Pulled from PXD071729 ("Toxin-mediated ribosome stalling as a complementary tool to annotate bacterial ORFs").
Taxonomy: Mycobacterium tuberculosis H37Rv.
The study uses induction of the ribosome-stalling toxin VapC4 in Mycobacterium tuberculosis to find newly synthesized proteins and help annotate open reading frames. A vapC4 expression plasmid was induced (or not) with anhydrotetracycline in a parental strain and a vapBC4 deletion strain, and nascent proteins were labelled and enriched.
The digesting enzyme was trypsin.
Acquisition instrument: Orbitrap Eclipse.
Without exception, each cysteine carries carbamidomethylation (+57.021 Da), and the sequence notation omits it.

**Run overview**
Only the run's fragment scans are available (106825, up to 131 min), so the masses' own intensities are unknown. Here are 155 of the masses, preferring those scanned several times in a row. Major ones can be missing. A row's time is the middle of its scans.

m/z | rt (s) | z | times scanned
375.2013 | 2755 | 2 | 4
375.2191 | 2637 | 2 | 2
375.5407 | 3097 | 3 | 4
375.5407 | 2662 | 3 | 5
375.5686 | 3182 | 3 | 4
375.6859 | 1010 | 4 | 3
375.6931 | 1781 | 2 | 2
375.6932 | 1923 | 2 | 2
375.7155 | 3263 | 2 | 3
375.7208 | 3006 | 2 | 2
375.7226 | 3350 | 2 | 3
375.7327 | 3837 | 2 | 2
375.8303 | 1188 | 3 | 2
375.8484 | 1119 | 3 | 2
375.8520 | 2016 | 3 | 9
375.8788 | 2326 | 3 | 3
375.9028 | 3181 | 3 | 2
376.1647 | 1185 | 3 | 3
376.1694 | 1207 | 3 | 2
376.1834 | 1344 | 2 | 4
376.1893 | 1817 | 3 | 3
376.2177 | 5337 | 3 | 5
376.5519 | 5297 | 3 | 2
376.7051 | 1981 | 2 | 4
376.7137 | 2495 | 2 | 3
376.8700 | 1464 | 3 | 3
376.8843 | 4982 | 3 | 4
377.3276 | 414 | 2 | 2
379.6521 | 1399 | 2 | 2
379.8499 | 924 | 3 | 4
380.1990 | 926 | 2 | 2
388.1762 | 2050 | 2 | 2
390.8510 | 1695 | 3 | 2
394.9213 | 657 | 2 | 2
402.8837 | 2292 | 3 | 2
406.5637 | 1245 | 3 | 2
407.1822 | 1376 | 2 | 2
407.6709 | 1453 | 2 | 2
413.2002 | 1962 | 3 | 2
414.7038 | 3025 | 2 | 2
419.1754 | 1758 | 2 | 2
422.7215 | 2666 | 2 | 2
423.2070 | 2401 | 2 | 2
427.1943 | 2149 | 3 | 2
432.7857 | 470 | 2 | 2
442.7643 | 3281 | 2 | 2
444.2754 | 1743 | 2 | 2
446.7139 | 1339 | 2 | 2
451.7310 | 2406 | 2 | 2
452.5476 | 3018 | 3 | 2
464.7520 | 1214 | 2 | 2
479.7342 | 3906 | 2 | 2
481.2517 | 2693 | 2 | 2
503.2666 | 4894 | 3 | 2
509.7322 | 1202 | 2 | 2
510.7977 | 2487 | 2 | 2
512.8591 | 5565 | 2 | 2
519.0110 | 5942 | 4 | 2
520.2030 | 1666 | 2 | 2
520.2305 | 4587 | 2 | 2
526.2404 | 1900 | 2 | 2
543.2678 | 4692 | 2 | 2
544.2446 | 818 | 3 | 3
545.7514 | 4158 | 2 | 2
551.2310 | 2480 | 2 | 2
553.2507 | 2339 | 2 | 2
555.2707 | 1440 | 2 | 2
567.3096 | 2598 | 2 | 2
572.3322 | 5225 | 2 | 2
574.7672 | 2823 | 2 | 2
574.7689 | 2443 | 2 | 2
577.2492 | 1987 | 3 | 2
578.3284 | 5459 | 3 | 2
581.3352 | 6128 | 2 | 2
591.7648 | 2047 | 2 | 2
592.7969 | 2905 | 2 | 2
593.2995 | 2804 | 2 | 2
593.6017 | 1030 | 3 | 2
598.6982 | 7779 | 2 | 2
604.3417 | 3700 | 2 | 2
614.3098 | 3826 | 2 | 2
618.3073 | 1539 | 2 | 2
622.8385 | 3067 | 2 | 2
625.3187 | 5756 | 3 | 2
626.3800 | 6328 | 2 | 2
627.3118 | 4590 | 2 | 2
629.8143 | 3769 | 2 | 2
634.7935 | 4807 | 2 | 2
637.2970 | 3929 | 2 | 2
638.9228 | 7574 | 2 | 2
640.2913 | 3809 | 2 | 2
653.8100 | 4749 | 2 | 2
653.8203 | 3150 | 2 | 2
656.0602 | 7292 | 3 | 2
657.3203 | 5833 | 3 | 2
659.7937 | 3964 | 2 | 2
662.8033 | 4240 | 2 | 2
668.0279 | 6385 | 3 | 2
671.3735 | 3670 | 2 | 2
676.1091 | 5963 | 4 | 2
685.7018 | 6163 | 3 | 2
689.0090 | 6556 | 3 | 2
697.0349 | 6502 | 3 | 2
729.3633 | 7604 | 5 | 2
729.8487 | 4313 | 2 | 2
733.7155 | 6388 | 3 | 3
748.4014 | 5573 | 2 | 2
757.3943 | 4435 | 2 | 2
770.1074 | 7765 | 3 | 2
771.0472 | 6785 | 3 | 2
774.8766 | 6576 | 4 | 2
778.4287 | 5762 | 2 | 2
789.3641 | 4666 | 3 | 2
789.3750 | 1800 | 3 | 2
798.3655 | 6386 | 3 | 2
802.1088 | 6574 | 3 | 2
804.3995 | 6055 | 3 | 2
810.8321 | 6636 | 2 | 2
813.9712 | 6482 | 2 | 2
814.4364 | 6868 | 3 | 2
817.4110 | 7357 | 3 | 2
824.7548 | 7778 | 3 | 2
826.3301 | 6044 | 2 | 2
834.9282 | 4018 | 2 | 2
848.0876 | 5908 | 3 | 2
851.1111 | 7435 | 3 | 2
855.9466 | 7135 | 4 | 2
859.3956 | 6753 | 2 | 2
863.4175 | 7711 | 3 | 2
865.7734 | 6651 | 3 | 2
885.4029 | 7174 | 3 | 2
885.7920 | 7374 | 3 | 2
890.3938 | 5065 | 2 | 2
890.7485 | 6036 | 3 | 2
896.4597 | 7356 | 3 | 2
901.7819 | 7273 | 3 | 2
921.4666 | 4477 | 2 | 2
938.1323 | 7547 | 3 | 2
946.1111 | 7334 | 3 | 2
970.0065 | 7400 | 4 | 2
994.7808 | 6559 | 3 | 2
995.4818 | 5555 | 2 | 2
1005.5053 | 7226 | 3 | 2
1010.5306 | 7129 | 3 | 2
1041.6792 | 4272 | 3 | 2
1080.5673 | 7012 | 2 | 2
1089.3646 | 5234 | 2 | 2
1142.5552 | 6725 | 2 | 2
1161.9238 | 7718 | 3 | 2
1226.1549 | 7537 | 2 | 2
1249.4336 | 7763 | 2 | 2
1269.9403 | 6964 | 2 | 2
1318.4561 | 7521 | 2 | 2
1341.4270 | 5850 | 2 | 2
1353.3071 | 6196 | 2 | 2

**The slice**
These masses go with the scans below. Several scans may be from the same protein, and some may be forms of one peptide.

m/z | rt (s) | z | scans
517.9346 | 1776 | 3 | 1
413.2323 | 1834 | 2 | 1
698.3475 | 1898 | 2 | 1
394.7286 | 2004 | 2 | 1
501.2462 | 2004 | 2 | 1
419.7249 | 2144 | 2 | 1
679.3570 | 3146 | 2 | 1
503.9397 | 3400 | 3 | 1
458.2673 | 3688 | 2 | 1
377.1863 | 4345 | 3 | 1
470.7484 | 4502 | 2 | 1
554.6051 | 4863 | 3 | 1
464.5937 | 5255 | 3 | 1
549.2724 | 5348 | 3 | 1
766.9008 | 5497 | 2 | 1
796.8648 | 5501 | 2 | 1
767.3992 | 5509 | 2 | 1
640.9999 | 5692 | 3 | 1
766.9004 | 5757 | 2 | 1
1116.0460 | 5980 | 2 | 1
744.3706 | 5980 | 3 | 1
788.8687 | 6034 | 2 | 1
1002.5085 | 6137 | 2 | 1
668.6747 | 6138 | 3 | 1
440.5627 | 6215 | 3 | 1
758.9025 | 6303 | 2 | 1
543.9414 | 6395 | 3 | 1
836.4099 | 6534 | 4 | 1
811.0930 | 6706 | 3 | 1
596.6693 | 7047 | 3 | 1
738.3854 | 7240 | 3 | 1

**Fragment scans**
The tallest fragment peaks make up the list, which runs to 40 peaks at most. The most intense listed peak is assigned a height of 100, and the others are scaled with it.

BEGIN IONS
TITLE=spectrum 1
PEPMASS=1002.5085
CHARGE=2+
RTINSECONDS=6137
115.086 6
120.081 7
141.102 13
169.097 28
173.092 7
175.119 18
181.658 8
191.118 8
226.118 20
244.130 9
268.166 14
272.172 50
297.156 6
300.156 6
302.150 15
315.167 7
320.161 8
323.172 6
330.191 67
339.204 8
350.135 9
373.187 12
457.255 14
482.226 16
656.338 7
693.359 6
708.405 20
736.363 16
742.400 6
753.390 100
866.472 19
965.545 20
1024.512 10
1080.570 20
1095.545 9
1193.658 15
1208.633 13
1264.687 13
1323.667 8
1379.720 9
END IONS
Peak labels:
- 120.081: immonium F
- 173.092: internal-TA
- 175.119: y1
- 191.118: a2
- 226.118: internal-TAA-H2O
- 244.130: internal-TAA
- 272.172: y2
- 300.156: internal-DAL
- 302.150: b3-H2O
- 320.161: b3
- 350.135: internal-AYD
- 373.187: b4-H2O
- 482.226: internal-PPSAE
- 656.338: y6
- 736.363: y7-NH3
- 753.390: y7
- 866.472: y8
- 965.545: y9
- 1080.570: y10
- 1193.658: y11
- 1264.687: y12
- 1379.720: y13
Top hit: AFTAAYDALDVLPPSAEPR (firm)
Protein: Cysteine--tRNA ligase (cysS, P9WFW1)

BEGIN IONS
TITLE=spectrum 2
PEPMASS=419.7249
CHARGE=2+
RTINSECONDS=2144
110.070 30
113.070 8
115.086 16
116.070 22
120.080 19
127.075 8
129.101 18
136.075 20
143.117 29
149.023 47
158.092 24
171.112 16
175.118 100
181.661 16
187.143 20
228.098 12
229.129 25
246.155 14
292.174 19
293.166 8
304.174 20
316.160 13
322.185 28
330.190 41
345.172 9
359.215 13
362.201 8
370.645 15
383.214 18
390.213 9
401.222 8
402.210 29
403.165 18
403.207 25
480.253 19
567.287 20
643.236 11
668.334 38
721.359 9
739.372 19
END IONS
Peak labels:
- 120.080: immonium F
- 143.117: a2
- 158.092: y1-NH3
- 171.112: b2
- 175.118: y1
- 229.129: y2-NH3
- 246.155: y2
- 316.160: y3-NH3
- 480.253: y4
- 567.287: y5
- 668.334: y6
- 721.359: y7-H2O
- 739.372: y7
Top hit: VATSFSAR (firm)
Protein: Diacylglycerol O-acyltransferase (tgs3, A0A655AEM3)

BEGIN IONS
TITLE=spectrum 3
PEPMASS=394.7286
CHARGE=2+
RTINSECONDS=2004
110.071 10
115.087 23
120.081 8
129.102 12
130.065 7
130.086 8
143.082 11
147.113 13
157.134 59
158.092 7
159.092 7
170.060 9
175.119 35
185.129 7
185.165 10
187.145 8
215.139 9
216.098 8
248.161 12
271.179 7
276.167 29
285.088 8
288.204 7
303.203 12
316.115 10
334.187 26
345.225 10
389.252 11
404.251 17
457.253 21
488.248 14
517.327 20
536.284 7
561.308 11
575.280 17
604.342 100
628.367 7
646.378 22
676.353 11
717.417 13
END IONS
Peak labels:
- 115.087: a2
- 129.102: y1-H2O
- 130.086: y1-NH3
- 143.082: b2
- 147.113: y1
- 303.203: y3
- 404.251: y4
- 628.367: y6-H2O
- 646.378: y6
- 717.417: y7
Top hit: AAELTGVK (firm)
Protein: Antitoxin VapB32 (vapB32, P9WJ33)

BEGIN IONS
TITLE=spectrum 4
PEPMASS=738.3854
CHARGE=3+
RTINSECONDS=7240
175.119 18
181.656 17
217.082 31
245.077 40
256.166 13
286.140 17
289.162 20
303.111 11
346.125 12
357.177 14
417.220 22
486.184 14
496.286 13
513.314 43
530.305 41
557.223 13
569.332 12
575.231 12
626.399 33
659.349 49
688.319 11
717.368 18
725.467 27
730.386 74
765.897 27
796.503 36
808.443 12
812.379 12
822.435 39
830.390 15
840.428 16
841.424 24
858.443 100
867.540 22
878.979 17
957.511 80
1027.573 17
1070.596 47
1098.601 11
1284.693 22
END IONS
Peak labels:
- 175.119: y1
- 217.082: a2
- 245.077: b2
- 256.166: internal-AAL
- 286.140: internal-AVD
- 289.162: y2
- 346.125: b3
- 357.177: internal-AAVD
- 417.220: y3
- 486.184: b5-H2O
- 530.305: y4
- 557.223: b6-H2O
- 575.231: b6
- 659.349: y5
- 688.319: b7
- 730.386: y6
- 812.379: b9-H2O
- 830.390: b9
- 840.428: y7-H2O
- 841.424: y7-NH3
- 858.443: y7
- 957.511: y8
- 1070.596: y9
- 1284.693: y11
Top hit: DETSAALAAVDVLVQAELQNR (firm)
Protein: Cysteine--tRNA ligase (cysS, P9WFW1)
Further peaks fit a co-eluting peptide: LGPAITELATHVDDPLLVACAAVLPQLR/4 at m/z 739.16, with y4 513.314, y5 626.399, y6 725.467, y7 796.503, y8 867.540, y9 1027.573

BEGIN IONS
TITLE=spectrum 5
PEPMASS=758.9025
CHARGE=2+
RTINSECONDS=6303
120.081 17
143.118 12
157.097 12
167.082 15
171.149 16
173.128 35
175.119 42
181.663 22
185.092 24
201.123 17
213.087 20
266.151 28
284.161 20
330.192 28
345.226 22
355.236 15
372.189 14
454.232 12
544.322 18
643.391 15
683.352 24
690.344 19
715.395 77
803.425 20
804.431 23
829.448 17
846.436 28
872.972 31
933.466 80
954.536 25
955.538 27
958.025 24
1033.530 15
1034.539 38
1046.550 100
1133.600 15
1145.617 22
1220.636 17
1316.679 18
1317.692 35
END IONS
Peak labels:
- 173.128: a2
- 175.119: y1
- 201.123: b2
- 372.189: b4
- 454.232: b5-NH3
- 715.395: y6
- 846.436: y7
- 933.466: y8
- 1046.550: y9
- 1145.617: y10
- 1316.679: y12
Top hit: SLGNVLSMPAMLQR (firm)
Protein: Cysteine--tRNA ligase (cysS, P9WFW1)
Further peaks fit a co-eluting peptide: LGGEMFGGGQVGLDPDVVAQVAR/3 at m/z 758.05, with y3 345.226, y5 544.322, y6 643.391, y9 954.536

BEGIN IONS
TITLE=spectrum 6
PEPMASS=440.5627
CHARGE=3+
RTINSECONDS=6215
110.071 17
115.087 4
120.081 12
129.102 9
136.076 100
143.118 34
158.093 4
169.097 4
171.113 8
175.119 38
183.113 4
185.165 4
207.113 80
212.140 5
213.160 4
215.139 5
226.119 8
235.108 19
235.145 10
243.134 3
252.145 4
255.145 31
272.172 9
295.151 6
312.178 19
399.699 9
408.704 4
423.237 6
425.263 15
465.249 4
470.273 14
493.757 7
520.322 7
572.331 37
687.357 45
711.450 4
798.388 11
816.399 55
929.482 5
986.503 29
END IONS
Peak labels:
- 110.071: immonium H
- 120.081: immonium F
- 136.076: immonium Y
- 143.118: internal-GL-CO
- 158.093: y1-NH3
- 171.113: internal-GL
- 175.119: y1
- 207.113: a2
- 215.139: internal-LE-CO
- 235.108: b2
- 243.134: internal-LE
- 295.151: y2-NH3
- 312.178: y2
- 399.699: y6-H2O^2
- 408.704: y6^2
- 425.263: y3
- 465.249: y7^2
- 493.757: y8^2
- 572.331: y4
- 687.357: y5
- 798.388: y6-H2O
- 816.399: y6
- 929.482: y7
- 986.503: y8
Top hit: AYVGLEDFLHR (firm)
Protein: Cysteine--tRNA ligase (cysS, P9WFW1)

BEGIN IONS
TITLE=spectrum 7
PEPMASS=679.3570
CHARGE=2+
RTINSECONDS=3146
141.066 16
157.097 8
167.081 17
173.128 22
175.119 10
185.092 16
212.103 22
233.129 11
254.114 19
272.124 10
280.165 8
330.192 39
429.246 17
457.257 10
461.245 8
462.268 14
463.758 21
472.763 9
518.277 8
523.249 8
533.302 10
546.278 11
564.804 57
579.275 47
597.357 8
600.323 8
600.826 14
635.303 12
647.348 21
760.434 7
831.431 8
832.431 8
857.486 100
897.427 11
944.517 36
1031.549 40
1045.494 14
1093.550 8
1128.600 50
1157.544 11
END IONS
Peak labels:
- 141.066: b2-H2O
- 157.097: internal-PS-CO
- 167.081: internal-PS-H2O
- 175.119: y1
- 185.092: internal-PS
- 212.103: b3-H2O
- 254.114: internal-PSS-H2O
- 272.124: internal-PSS
- 429.246: y8^2
- 462.268: y4
- 463.758: y9-H2O^2
- 472.763: y9^2
- 533.302: y5
- 564.804: y11^2
- 600.323: y12^2
- 647.348: y6
- 760.434: y7
- 857.486: y8
- 944.517: y9
- 1031.549: y10
- 1128.600: y11
Top hit: GTAPSSPLNATVSR (firm)
Protein: Diacylglycerol O-acyltransferase (tgs3, A0A655AEM3)

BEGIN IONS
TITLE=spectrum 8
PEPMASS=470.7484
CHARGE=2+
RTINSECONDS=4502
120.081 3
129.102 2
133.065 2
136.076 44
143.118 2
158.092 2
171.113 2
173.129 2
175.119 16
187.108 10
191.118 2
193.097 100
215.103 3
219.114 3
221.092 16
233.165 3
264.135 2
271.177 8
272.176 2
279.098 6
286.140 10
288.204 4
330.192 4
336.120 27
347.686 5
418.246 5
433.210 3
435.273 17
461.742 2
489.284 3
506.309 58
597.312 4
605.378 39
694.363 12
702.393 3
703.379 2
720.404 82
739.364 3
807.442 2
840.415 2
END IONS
Peak labels:
- 120.081: immonium F
- 136.076: immonium Y
- 143.118: internal-VA-CO
- 158.092: y1-NH3
- 171.113: internal-VA
- 175.119: y1
- 187.108: internal-DV-CO
- 191.118: internal-AF-CO
- 193.097: a2
- 215.103: internal-DV
- 219.114: internal-AF
- 221.092: b2
- 271.177: y2-NH3
- 279.098: internal-YD
- 286.140: internal-DVA
- 288.204: y2
- 336.120: b3
- 418.246: y3-NH3
- 433.210: internal-DVAF
- 435.273: y3
- 461.742: p-H2O^2
- 489.284: y4-NH3
- 506.309: y4
- 605.378: y5
- 702.393: y6-H2O
- 703.379: y6-NH3
- 720.404: y6
Top hit: GYDVAFIR (firm)
Protein: Cysteine--tRNA ligase (cysS, P9WFW1)

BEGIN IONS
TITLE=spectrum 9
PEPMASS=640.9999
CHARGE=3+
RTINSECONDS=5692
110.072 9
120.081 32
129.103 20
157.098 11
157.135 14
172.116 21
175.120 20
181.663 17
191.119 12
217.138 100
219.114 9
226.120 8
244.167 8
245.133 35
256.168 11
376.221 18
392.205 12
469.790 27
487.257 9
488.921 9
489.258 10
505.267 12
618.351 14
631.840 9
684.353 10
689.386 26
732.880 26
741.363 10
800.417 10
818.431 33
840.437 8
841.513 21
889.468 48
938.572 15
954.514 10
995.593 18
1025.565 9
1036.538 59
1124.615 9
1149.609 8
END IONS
Peak labels:
- 110.072: immonium H
- 175.120: y1
- 244.167: a3
- 684.353: y12^2
- 732.880: y13^2
Top hit: SALPSPGSDEQLHELIAR at M+1 (tentative)
Protein: Diacylglycerol O-acyltransferase (tgs3, A0A655AEM3), if the peptide is right

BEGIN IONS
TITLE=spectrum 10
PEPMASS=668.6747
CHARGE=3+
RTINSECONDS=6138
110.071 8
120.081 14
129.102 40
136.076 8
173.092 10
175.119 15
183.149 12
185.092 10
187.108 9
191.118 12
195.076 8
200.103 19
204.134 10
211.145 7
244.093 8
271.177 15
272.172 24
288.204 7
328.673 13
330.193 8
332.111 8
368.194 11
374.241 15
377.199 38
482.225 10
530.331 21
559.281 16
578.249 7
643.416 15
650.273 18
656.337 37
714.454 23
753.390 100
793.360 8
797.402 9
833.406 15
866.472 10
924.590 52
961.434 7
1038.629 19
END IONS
Same neutral mass as scan 1, at another charge and at about the same time. Shared peaks include scan 1's y1, y2, y6, y7 and y8.
Peak labels:
- 120.081: immonium F
- 136.076: immonium Y
- 173.092: internal-TA
- 175.119: y1
- 183.149: internal-LP-CO
- 185.092: internal-PS
- 191.118: a2
- 211.145: internal-LP
- 272.172: y2
- 328.673: y6^2
- 368.194: y7-H2O^2
- 377.199: y7^2
- 482.225: internal-PPSAE
- 559.281: y5
- 656.337: y6
- 753.390: y7
- 793.360: b8-H2O
- 866.472: y8
Top hit: AFTAAYDALDVLPPSAEPR (good)
Protein: Cysteine--tRNA ligase (cysS, P9WFW1)

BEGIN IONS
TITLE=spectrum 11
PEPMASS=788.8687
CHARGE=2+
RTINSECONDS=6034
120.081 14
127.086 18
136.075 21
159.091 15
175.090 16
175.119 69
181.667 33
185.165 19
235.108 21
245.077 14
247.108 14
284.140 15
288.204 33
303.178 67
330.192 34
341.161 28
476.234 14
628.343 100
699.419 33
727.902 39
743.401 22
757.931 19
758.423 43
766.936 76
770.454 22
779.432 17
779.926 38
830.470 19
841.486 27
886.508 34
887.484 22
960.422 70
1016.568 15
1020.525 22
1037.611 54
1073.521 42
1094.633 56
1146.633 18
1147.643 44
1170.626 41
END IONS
Peak labels:
- 175.090: a2
- 175.119: y1
- 303.178: y2
- 628.343: y5
- 960.422: y8
Top hit: AMMGILGCDPLDQR (good)
Protein: Cysteine--tRNA ligase (cysS, P9WFW1)

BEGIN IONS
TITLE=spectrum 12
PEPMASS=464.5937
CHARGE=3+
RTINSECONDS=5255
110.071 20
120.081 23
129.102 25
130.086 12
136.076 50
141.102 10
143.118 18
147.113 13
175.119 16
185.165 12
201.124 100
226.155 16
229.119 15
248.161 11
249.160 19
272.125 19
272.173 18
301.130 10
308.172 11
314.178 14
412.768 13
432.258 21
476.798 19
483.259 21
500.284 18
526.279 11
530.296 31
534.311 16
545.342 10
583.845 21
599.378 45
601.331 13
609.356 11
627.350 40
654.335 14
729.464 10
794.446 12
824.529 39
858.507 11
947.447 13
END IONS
Peak labels:
- 110.071: immonium H
- 143.118: a2
- 175.119: y1
- 432.258: y4
- 545.342: y5
- 729.464: y7
- 858.507: y8
Top hit: LGPEHEALIGTVR (good)
Protein: Transcriptional regulatory protein (Rv0818, O53830)
Further peaks fit a co-eluting peptide: GLHFAQLPPSQAK/3 at m/z 465.26, with y1 147.113, b3 308.172, b5 526.279, y5 530.296, y6 627.350, b6 654.335

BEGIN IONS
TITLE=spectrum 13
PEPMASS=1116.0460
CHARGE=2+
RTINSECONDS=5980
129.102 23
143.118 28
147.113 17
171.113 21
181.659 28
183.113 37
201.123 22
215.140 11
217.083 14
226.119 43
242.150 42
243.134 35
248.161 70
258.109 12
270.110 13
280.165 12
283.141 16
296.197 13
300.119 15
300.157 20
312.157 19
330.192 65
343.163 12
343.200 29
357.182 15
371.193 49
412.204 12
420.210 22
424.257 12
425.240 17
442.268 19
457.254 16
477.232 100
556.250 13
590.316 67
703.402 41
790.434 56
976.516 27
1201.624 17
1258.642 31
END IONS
Peak labels:
- 129.102: y1-H2O
- 143.118: internal-GI-CO
- 147.113: y1
- 171.113: internal-GI
- 183.113: internal-VT-H2O
- 201.123: internal-VT
- 215.140: internal-IE-CO
- 217.083: internal-TD
- 226.119: internal-PQ
- 242.150: b3
- 243.134: internal-IE
- 248.161: y2
- 270.110: internal-DGP
- 283.141: internal-GPQ
- 300.157: internal-GIE
- 343.163: internal-LGGD
- 343.200: a4
- 371.193: b4
- 420.210: y4
- 477.232: y5
- 590.316: y6
- 703.402: y7
- 790.434: y8
- 976.516: y9
- 1201.624: y11
- 1258.642: y12
Top hit: AGIEVTDTADGPQWSLLGGDTK (firm)
Protein: Cysteine--tRNA ligase (cysS, P9WFW1)

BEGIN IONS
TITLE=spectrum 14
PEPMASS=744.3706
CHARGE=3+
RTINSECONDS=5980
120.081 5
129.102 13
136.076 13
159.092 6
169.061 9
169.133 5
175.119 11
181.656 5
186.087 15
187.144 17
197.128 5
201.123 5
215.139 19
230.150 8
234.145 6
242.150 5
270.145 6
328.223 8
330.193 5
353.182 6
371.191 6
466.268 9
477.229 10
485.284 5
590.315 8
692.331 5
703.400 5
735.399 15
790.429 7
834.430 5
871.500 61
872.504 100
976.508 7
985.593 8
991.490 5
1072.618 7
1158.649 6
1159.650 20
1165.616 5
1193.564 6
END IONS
Same neutral mass as scan 13, at another charge and at about the same time. Shared peaks include scan 13's b3, b4, y5, y6, y7, y8 and y9.
Peak labels:
- 129.102: y1-H2O
- 159.092: immonium W
- 230.150: y2-H2O
- 242.150: b3
- 353.182: b4-H2O
- 371.191: b4
- 477.229: y5
- 590.315: y6
- 703.400: y7
- 790.429: y8
- 976.508: y9
Top hit: AGIEVTDTADGPQWSLLGGDTK (good)
Protein: Cysteine--tRNA ligase (cysS, P9WFW1)

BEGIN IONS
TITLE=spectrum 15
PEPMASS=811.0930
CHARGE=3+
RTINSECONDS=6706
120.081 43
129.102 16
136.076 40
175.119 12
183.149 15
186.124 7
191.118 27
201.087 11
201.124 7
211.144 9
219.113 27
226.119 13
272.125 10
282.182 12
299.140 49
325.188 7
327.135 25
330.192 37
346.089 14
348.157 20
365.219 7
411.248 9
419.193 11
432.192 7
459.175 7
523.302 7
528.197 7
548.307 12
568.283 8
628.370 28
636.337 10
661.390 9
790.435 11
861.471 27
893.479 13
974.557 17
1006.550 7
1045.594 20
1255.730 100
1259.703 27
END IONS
Peak labels:
- 120.081: immonium F
- 175.119: y1
- 183.149: internal-PI-CO
- 191.118: a2
- 201.087: internal-AE
- 201.124: internal-LS
- 211.144: internal-PI
- 219.113: b2
- 272.125: internal-AEA
- 282.182: internal-PIA
- 346.089: internal-DDD
- 348.157: b3
- 411.248: y3
- 419.193: b4
- 459.175: internal-LDDD
- 523.302: y9^2
- 548.307: y4
- 628.370: y11^2
- 661.390: y5
- 790.435: y6
- 861.471: y7
- 974.557: y8
- 1045.594: y9
- 1255.730: y11
Top hit: FAEALDDDLSVPIALAEIHHVR (firm)
Protein: Cysteine--tRNA ligase (cysS, P9WFW1)

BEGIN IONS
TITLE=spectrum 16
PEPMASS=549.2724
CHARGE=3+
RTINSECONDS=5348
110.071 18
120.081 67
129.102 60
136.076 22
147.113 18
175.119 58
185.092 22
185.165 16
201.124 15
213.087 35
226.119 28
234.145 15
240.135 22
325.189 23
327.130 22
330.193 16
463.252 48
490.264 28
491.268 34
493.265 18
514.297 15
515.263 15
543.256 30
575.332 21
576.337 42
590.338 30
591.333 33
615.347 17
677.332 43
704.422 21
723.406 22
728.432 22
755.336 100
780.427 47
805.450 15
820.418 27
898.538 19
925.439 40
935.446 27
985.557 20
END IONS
Peak labels:
- 110.071: immonium H
- 175.119: y1
- 677.332: y5
Top hit: ATGHITQM[+15.9949]IEMIER (tentative)
Protein: Cysteine--tRNA ligase (cysS, P9WFW1), if the peptide is right
Further peaks fit a co-eluting peptide: AERGEPDLGFISAASK/3 at m/z 549.95, with y1 147.113, y2 234.145, y5 463.252, b5 543.256, y6 576.337, y7 723.406, b7 755.336, y8 780.427, b9 925.439

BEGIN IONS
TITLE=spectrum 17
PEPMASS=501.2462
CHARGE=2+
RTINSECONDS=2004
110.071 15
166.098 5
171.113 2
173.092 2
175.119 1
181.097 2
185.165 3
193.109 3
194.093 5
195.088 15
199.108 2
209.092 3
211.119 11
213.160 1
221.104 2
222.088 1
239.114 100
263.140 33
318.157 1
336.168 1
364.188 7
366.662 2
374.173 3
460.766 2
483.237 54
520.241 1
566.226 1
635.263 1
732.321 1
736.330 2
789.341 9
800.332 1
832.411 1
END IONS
Peak labels:
- 175.119: y1
- 185.165: a2
- 213.160: b2
- 366.662: y6^2
- 520.241: y4
- 635.263: y5
- 732.321: y6
- 789.341: y7
Top hit: VLGPDDTER (good)
Protein: Uncharacterized MFS-type transporter Rv0037c (Rv0037c, P9WJY1) (or a close relative)

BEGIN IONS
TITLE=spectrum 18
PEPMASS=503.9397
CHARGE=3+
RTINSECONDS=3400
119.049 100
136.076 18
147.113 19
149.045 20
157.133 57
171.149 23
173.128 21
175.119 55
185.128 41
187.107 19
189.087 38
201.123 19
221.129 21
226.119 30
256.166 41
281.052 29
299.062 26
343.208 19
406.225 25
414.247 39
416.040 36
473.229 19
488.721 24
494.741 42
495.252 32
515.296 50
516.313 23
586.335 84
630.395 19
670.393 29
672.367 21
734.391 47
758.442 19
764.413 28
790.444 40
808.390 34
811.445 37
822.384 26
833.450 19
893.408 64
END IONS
Peak labels:
- 157.133: a2
- 175.119: y1
- 185.128: b2
- 256.166: b3
- 343.208: y3
- 406.225: y8^2
- 414.247: y4
- 515.296: y5
- 586.335: y6
- 811.445: y8
Top hit: LAALGGTDPQATAAPR (firm)
Protein: Antitoxin VapB32 (vapB32, P9WJ33)

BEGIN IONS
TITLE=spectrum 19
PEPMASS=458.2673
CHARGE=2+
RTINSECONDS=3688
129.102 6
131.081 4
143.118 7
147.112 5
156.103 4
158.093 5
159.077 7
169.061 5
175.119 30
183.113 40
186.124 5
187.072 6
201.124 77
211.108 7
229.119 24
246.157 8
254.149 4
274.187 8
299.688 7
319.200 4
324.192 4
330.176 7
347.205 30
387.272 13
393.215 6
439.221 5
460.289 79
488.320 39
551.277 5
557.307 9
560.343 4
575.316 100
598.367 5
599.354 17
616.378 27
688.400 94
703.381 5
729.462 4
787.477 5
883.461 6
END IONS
Peak labels:
- 158.093: y1-NH3
- 159.077: a2
- 169.061: b2-H2O
- 175.119: y1
- 187.072: b2
- 274.187: y2
- 299.688: y5-H2O^2
- 387.272: y3
- 488.320: y4
- 598.367: y5-H2O
- 599.354: y5-NH3
- 616.378: y5
- 729.462: y6
Top hit: EGLQTLVR (firm)
Protein: Antitoxin VapB32 (vapB32, P9WJ33)
Further peaks fit a co-eluting peptide: EVLDLTAR/2 at m/z 458.76, with b2 229.119, y2 246.157, y3 347.205, y4 460.289, y5 575.316, y6 688.400

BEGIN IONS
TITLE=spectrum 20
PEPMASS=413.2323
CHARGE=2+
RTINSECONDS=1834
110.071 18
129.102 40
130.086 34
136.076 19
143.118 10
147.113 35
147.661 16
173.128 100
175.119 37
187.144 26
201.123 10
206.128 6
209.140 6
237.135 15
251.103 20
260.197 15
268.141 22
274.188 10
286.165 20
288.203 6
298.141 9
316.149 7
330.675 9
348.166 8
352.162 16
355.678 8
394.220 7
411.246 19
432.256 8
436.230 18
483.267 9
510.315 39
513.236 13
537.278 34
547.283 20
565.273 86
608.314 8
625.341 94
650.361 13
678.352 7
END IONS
Peak labels:
- 110.071: immonium H
- 173.128: a2
- 175.119: y1
- 201.123: b2
- 274.188: y2
- 298.141: b3-H2O
- 316.149: b3
- 352.162: internal-DVH
- 394.220: y3-NH3
- 411.246: y3
- 510.315: y4
- 608.314: y5-NH3
- 625.341: y5
Top hit: TVDVHVR (firm)
Protein: Transcriptional regulatory protein (Rv0818, O53830)

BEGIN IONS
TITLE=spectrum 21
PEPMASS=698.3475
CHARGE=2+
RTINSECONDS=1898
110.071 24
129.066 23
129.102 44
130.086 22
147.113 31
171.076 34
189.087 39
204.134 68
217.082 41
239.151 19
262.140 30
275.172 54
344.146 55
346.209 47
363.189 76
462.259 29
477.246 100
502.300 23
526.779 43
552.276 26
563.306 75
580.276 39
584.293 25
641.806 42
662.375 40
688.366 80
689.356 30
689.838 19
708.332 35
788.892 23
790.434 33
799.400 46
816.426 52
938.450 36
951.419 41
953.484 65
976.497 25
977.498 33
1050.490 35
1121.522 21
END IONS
Peak labels:
- 110.071: immonium H
- 129.066: internal-AG
- 129.102: y1-H2O
- 130.086: y1-NH3
- 147.113: y1
- 204.134: y2
- 275.172: y3
- 344.146: b3
- 346.209: y4
- 477.246: y10^2
- 502.300: y6
- 526.779: y11^2
- 552.276: a5
- 580.276: b5
- 584.293: y12^2
- 641.806: y13^2
- 688.366: y8
- 689.838: p-NH3^2
- 708.332: b6
- 799.400: y9-NH3
- 816.426: y9
- 951.419: b9
- 953.484: y10
- 1050.490: b10
- 1121.522: b11
Top hit: IDDVHQGEGVAAGK (firm)
Protein: Cysteine--tRNA ligase (cysS, P9WFW1)
Further peaks fit a co-eluting peptide: TDGNQKPDGNSGEQVTVTDK/3 at m/z 697.33, with b2 217.082, y2 262.140, y3 363.189, y4 462.259, y5 563.306, y6 662.375, y7 790.434, y9 976.497

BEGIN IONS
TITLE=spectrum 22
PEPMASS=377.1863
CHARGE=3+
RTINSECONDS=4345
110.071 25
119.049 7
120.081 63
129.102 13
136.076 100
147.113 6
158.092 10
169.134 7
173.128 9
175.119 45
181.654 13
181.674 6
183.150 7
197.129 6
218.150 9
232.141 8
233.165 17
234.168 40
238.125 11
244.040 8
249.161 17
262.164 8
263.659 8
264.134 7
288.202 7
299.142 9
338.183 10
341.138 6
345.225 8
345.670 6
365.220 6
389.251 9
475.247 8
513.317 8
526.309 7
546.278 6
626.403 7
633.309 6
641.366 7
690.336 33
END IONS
Peak labels:
- 110.071: immonium H
- 136.076: immonium Y
- 158.092: y1-NH3
- 175.119: y1
- 238.125: y3^2
- 299.142: a2
- 338.183: y2
- 345.670: y6^2
- 475.247: y3
- 546.278: y4
- 633.309: y5
- 690.336: y6
Top hit: YYLGSAHYR (firm)
Protein: Cysteine--tRNA ligase (cysS, P9WFW1)

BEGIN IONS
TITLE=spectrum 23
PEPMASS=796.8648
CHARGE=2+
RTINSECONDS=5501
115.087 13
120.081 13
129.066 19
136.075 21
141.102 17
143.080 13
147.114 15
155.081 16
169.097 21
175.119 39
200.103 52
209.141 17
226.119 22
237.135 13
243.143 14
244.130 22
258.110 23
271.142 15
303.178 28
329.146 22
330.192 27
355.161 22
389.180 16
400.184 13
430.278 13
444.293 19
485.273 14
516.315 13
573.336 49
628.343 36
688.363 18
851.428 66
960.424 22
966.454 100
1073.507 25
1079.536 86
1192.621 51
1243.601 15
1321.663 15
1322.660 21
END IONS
Compared with scan 11, this peptide measures about 15.99 Da heavier. Recurring here: that scan's y1, y2, y5 and y8.
Peak labels:
- 175.119: y1
- 303.178: y2
- 628.343: y5
- 960.424: y8
- 1073.507: y9
Top hit: AMM[+15.9949]GILGCDPLDQR (fair); alternatively AM[+15.9949]MGILGCDPLDQR (speculative)
Too few site-determining ions to place the modification firmly.
Protein: Cysteine--tRNA ligase (cysS, P9WFW1)
Further peaks fit a co-eluting peptide: AAGAELLDYDEVVAR/2 at m/z 796.40, with b2 143.080, b3 200.103, b4 271.142, b5 400.184, y4 444.293, y5 573.336, y6 688.363, y7 851.428, y8 966.454, y9 1079.536, y10 1192.621, y11 1321.663

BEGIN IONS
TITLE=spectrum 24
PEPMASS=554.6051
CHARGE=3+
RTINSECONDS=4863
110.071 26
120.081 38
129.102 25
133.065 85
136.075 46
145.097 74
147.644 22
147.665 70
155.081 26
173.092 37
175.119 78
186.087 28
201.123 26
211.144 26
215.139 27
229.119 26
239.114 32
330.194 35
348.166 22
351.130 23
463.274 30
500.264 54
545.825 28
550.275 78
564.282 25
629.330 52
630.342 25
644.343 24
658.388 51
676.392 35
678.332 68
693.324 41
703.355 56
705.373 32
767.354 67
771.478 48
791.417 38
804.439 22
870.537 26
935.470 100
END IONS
Peak labels:
- 110.071: immonium H
- 145.097: a2
- 155.081: b2-H2O
- 173.092: b2
- 175.119: y1
- 564.282: y4
- 629.330: y5-CH4SO
- 693.324: y5
Top hit: ATGHITQM[+15.9949]IEM[+15.9949]IER (good)
Protein: Cysteine--tRNA ligase (cysS, P9WFW1)

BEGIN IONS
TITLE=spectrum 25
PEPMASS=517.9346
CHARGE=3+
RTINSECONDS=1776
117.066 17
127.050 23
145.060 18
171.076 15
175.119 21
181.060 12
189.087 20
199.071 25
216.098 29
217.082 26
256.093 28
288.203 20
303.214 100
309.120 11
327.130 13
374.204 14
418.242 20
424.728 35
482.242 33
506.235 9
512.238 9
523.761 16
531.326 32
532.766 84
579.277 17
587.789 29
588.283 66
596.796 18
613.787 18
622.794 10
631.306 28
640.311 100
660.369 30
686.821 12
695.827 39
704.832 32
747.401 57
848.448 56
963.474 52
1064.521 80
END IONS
Peak labels:
- 175.119: y1
- 303.214: y2
- 587.789: b12-H2O^2
Top hit: IDDVHQGEGVAAGKR (tentative); alternatively DSTPTANGIYIVGSR at M+1 (speculative)
Different peptides fit this precursor.
Protein: Cysteine--tRNA ligase (cysS, P9WFW1), if the peptide is right
Further peaks fit a co-eluting peptide: GSESQTDTSELDKR/3 at m/z 518.24, with b2 145.060, y3 418.242, y4 531.326, y5 660.369, y6 747.401, y7 848.448, y8 963.474, y9 1064.521

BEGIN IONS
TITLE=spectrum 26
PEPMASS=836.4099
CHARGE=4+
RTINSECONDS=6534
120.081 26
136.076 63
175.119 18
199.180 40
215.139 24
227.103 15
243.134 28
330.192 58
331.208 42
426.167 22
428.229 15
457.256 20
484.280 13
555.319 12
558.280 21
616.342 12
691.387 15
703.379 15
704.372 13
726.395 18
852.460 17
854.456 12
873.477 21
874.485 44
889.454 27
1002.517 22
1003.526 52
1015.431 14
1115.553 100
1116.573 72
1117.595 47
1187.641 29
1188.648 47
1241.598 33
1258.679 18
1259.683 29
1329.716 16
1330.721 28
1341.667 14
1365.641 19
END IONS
Peak labels:
- 120.081: immonium F
- 136.076: immonium Y
- 199.180: a2
- 426.167: internal-YFD
- 428.229: y4
- 558.280: y10^2
- 691.387: b7
- 726.395: y7
- 854.456: b8
- 889.454: y8
- 1115.553: y10
- 1241.598: b13
- 1365.641: y12
Top hit: LIQAGHAYTGGGDVYFDVLSYPEYGQLSGHK (good)
Protein: Cysteine--tRNA ligase (cysS, P9WFW1)
Further peaks fit a co-eluting peptide: ELVAAAIEGLSGIDGVR/2 at m/z 835.46, with y1 175.119, b2 243.134, y3 331.208, b5 484.280, b6 555.319, y6 616.342, y7 703.379, y9 873.477

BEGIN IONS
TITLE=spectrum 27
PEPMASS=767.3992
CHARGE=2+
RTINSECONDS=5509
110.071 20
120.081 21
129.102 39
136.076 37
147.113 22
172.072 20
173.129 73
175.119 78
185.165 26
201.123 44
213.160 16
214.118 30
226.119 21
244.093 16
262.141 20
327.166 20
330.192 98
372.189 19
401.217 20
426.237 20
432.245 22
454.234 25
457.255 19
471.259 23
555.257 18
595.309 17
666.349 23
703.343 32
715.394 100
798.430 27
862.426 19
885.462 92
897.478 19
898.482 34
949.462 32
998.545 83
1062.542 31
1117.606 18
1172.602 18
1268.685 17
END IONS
Peak labels:
- 173.129: a2
- 175.119: y1
- 201.123: b2
- 372.189: b4
- 454.234: b5-NH3
- 471.259: b5
- 715.394: y6
- 798.430: y7-CH4SO
- 862.426: y7
- 885.462: y8-CH4SO
- 949.462: y8
- 998.545: y9-CH4SO
- 1062.542: y9
- 1268.685: y12-CH4SO
Top hit: SLGNVLSM[+15.9949]PAMLQR at M+1 (firm)
Protein: Cysteine--tRNA ligase (cysS, P9WFW1)

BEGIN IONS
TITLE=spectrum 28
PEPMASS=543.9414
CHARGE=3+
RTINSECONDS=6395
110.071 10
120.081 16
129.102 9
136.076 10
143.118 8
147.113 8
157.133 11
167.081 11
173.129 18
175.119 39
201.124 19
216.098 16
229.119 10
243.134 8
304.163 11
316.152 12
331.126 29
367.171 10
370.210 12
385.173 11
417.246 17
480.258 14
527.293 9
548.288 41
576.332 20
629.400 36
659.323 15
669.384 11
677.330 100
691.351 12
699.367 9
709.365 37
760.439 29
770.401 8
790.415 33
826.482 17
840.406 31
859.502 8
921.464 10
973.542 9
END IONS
Peak labels:
- 110.071: immonium H
- 175.119: y1
- 243.134: internal-IE
- 304.163: y2
- 367.171: b4
- 417.246: y3
- 480.258: b5
- 548.288: y4
- 659.323: y5-H2O
- 677.330: y5
- 691.351: b7-H2O
- 709.365: b7
- 790.415: y6
- 840.406: b8
- 921.464: y7
Top hit: ATGHITQMIEMIER (firm)
Protein: Cysteine--tRNA ligase (cysS, P9WFW1)
Further peaks fit a co-eluting peptide: LDSQLAAAVMGIQAIK/3 at m/z 543.64, with y1 147.113, b2 229.119, b3 316.152, y6 629.400, b7 699.367, y7 760.439, b8 770.401

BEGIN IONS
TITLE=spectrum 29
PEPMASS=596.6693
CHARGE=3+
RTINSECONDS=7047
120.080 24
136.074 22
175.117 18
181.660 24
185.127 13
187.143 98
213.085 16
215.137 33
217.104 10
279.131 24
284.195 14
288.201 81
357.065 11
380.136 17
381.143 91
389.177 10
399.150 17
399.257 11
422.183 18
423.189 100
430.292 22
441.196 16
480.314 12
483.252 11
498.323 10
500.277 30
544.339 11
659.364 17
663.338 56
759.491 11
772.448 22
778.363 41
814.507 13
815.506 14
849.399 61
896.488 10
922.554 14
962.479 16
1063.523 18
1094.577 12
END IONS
Peak labels:
- 136.074: immonium Y
- 175.117: y1
- 185.127: internal-LA
- 187.143: a2
- 213.085: internal-PD
- 215.137: b2
- 284.195: internal-LAV
- 288.201: y2
- 399.257: b4
- 480.314: b5-H2O
- 483.252: y4-NH3
- 498.323: b5
- 500.277: y4
- 663.338: y5
- 778.363: y6
- 849.399: y7
- 922.554: b9-NH3
- 962.479: y8
- 1063.523: y9
Top hit: TILAVVQTLADYPDIR (firm)
Protein: Peptide chaperone MftB (mftB, P95038)

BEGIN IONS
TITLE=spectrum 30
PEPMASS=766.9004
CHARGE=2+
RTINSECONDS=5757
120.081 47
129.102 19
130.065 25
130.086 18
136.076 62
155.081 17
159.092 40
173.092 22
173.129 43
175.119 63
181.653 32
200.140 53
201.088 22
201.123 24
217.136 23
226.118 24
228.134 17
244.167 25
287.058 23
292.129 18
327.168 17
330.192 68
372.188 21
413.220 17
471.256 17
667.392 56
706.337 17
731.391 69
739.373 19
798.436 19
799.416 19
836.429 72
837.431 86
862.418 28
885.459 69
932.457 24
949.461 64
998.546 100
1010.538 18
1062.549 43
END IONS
Against scan 5, this peptide measures about 16.00 Da heavier. Recurring here: scan 5's b2, b4 and y1. Shifted by that mass: that scan's y6 to 731.391, y7 to 862.418, y8 to 949.461, y9 to 1062.549.
Peak labels:
- 173.129: a2
- 175.119: y1
- 201.123: b2
- 372.188: b4
- 471.256: b5
- 667.392: y6-CH4SO
- 731.391: y6
- 862.418: y7
- 885.459: y8-CH4SO
- 949.461: y8
- 998.546: y9-CH4SO
- 1062.549: y9
Top hit: SLGNVLSMPAM[+15.9949]LQR (firm)
Protein: Cysteine--tRNA ligase (cysS, P9WFW1)

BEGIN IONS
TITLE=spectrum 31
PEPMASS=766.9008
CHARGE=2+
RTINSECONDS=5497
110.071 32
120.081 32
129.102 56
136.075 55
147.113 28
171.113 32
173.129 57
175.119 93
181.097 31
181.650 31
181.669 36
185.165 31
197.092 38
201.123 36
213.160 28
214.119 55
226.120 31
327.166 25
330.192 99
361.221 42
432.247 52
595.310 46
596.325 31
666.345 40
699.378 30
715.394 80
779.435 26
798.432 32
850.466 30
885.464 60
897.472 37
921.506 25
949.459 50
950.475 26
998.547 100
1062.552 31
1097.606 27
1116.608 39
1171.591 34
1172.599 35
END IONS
Same precursor as scan 30, but 4 min earlier. A modification may sit on another residue here, which would move the fragments between the two sites. Recurring here: that scan's b2, y1, y8 and y9.
Peak labels:
- 173.129: a2
- 175.119: y1
- 201.123: b2
- 715.394: y6
- 798.432: y7-CH4SO
- 885.464: y8-CH4SO
- 949.459: y8
- 998.547: y9-CH4SO
- 1062.552: y9
Top hit: SLGNVLSM[+15.9949]PAMLQR (good)
Protein: Cysteine--tRNA ligase (cysS, P9WFW1)

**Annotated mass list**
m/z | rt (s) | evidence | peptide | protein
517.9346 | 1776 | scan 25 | IDDVHQGEGVAAGKR (uncertain) | cysS, if the peptide is right
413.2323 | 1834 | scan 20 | TVDVHVR | Transcriptional regulatory protein (O53830)
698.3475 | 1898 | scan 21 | IDDVHQGEGVAAGK | cysS
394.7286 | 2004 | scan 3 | AAELTGVK | vapB32
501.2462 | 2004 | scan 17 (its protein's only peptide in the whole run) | VLGPDDTER | Rv0037c (or a close relative) (rests on one peptide)
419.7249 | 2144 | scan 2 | VATSFSAR | tgs3
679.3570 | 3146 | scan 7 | GTAPSSPLNATVSR | tgs3
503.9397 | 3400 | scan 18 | LAALGGTDPQATAAPR | vapB32
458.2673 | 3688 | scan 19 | EGLQTLVR | vapB32
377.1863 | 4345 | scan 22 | YYLGSAHYR | cysS
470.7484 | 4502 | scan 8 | GYDVAFIR | cysS
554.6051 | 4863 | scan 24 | ATGHITQM[+15.9949]IEM[+15.9949]IER | cysS
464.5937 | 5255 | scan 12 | LGPEHEALIGTVR | Transcriptional regulatory protein (O53830)
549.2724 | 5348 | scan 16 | ATGHITQM[+15.9949]IEMIER (uncertain) | cysS, if the peptide is right
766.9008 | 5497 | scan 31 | SLGNVLSM[+15.9949]PAMLQR | cysS
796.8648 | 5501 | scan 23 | AMM[+15.9949]GILGCDPLDQR (site uncertain) | cysS
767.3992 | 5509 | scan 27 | SLGNVLSM[+15.9949]PAMLQR at M+1 | cysS
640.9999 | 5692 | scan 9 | SALPSPGSDEQLHELIAR at M+1 (uncertain) | tgs3, if the peptide is right
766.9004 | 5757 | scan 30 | SLGNVLSMPAM[+15.9949]LQR | cysS
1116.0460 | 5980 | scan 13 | AGIEVTDTADGPQWSLLGGDTK | cysS
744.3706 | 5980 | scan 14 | AGIEVTDTADGPQWSLLGGDTK | cysS
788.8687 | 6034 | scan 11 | AMMGILGCDPLDQR | cysS
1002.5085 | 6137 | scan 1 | AFTAAYDALDVLPPSAEPR | cysS
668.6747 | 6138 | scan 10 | AFTAAYDALDVLPPSAEPR | cysS
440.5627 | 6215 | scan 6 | AYVGLEDFLHR | cysS
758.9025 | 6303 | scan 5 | SLGNVLSMPAMLQR | cysS
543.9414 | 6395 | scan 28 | ATGHITQMIEMIER | cysS
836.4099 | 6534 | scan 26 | LIQAGHAYTGGGDVYFDVLSYPEYGQLSGHK | cysS
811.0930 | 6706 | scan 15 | FAEALDDDLSVPIALAEIHHVR | cysS
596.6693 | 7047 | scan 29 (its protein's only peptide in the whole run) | TILAVVQTLADYPDIR | mftB (rests on one peptide)
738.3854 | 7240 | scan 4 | DETSAALAAVDVLVQAELQNR | cysS

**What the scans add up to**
- Scans 1, 4, 5, 6, 8, 10, 11, 13, 14, 15, 21, 22, 23, 24, 26, 27, 28, 30 and 31: 12 peptides of Cysteine--tRNA ligase (cysS, P9WFW1). These scans cover residues 63-70, 100-177, 271-284, 292-300, 316-326, 343-364, 388-401, 406-426 and 448-469 of its 469 residues. Scans 16 and 25 may belong here too.
- Scans 2 and 7: 2 peptides of Diacylglycerol O-acyltransferase (tgs3, A0A655AEM3). These scans cover residues 229-242 and 380-387 of its 469 residues. Scan 9 may belong here too.
- Scans 3, 18 and 19: 3 peptides of Antitoxin VapB32 (vapB32, P9WJ33). These scans cover residues 15-22, 30-37 and 44-59 of its 65 residues.
- Scans 12 and 20: 2 peptides of Transcriptional regulatory protein (Rv0818, O53830). These scans cover residues 189-195 and 201-213 of its 255 residues.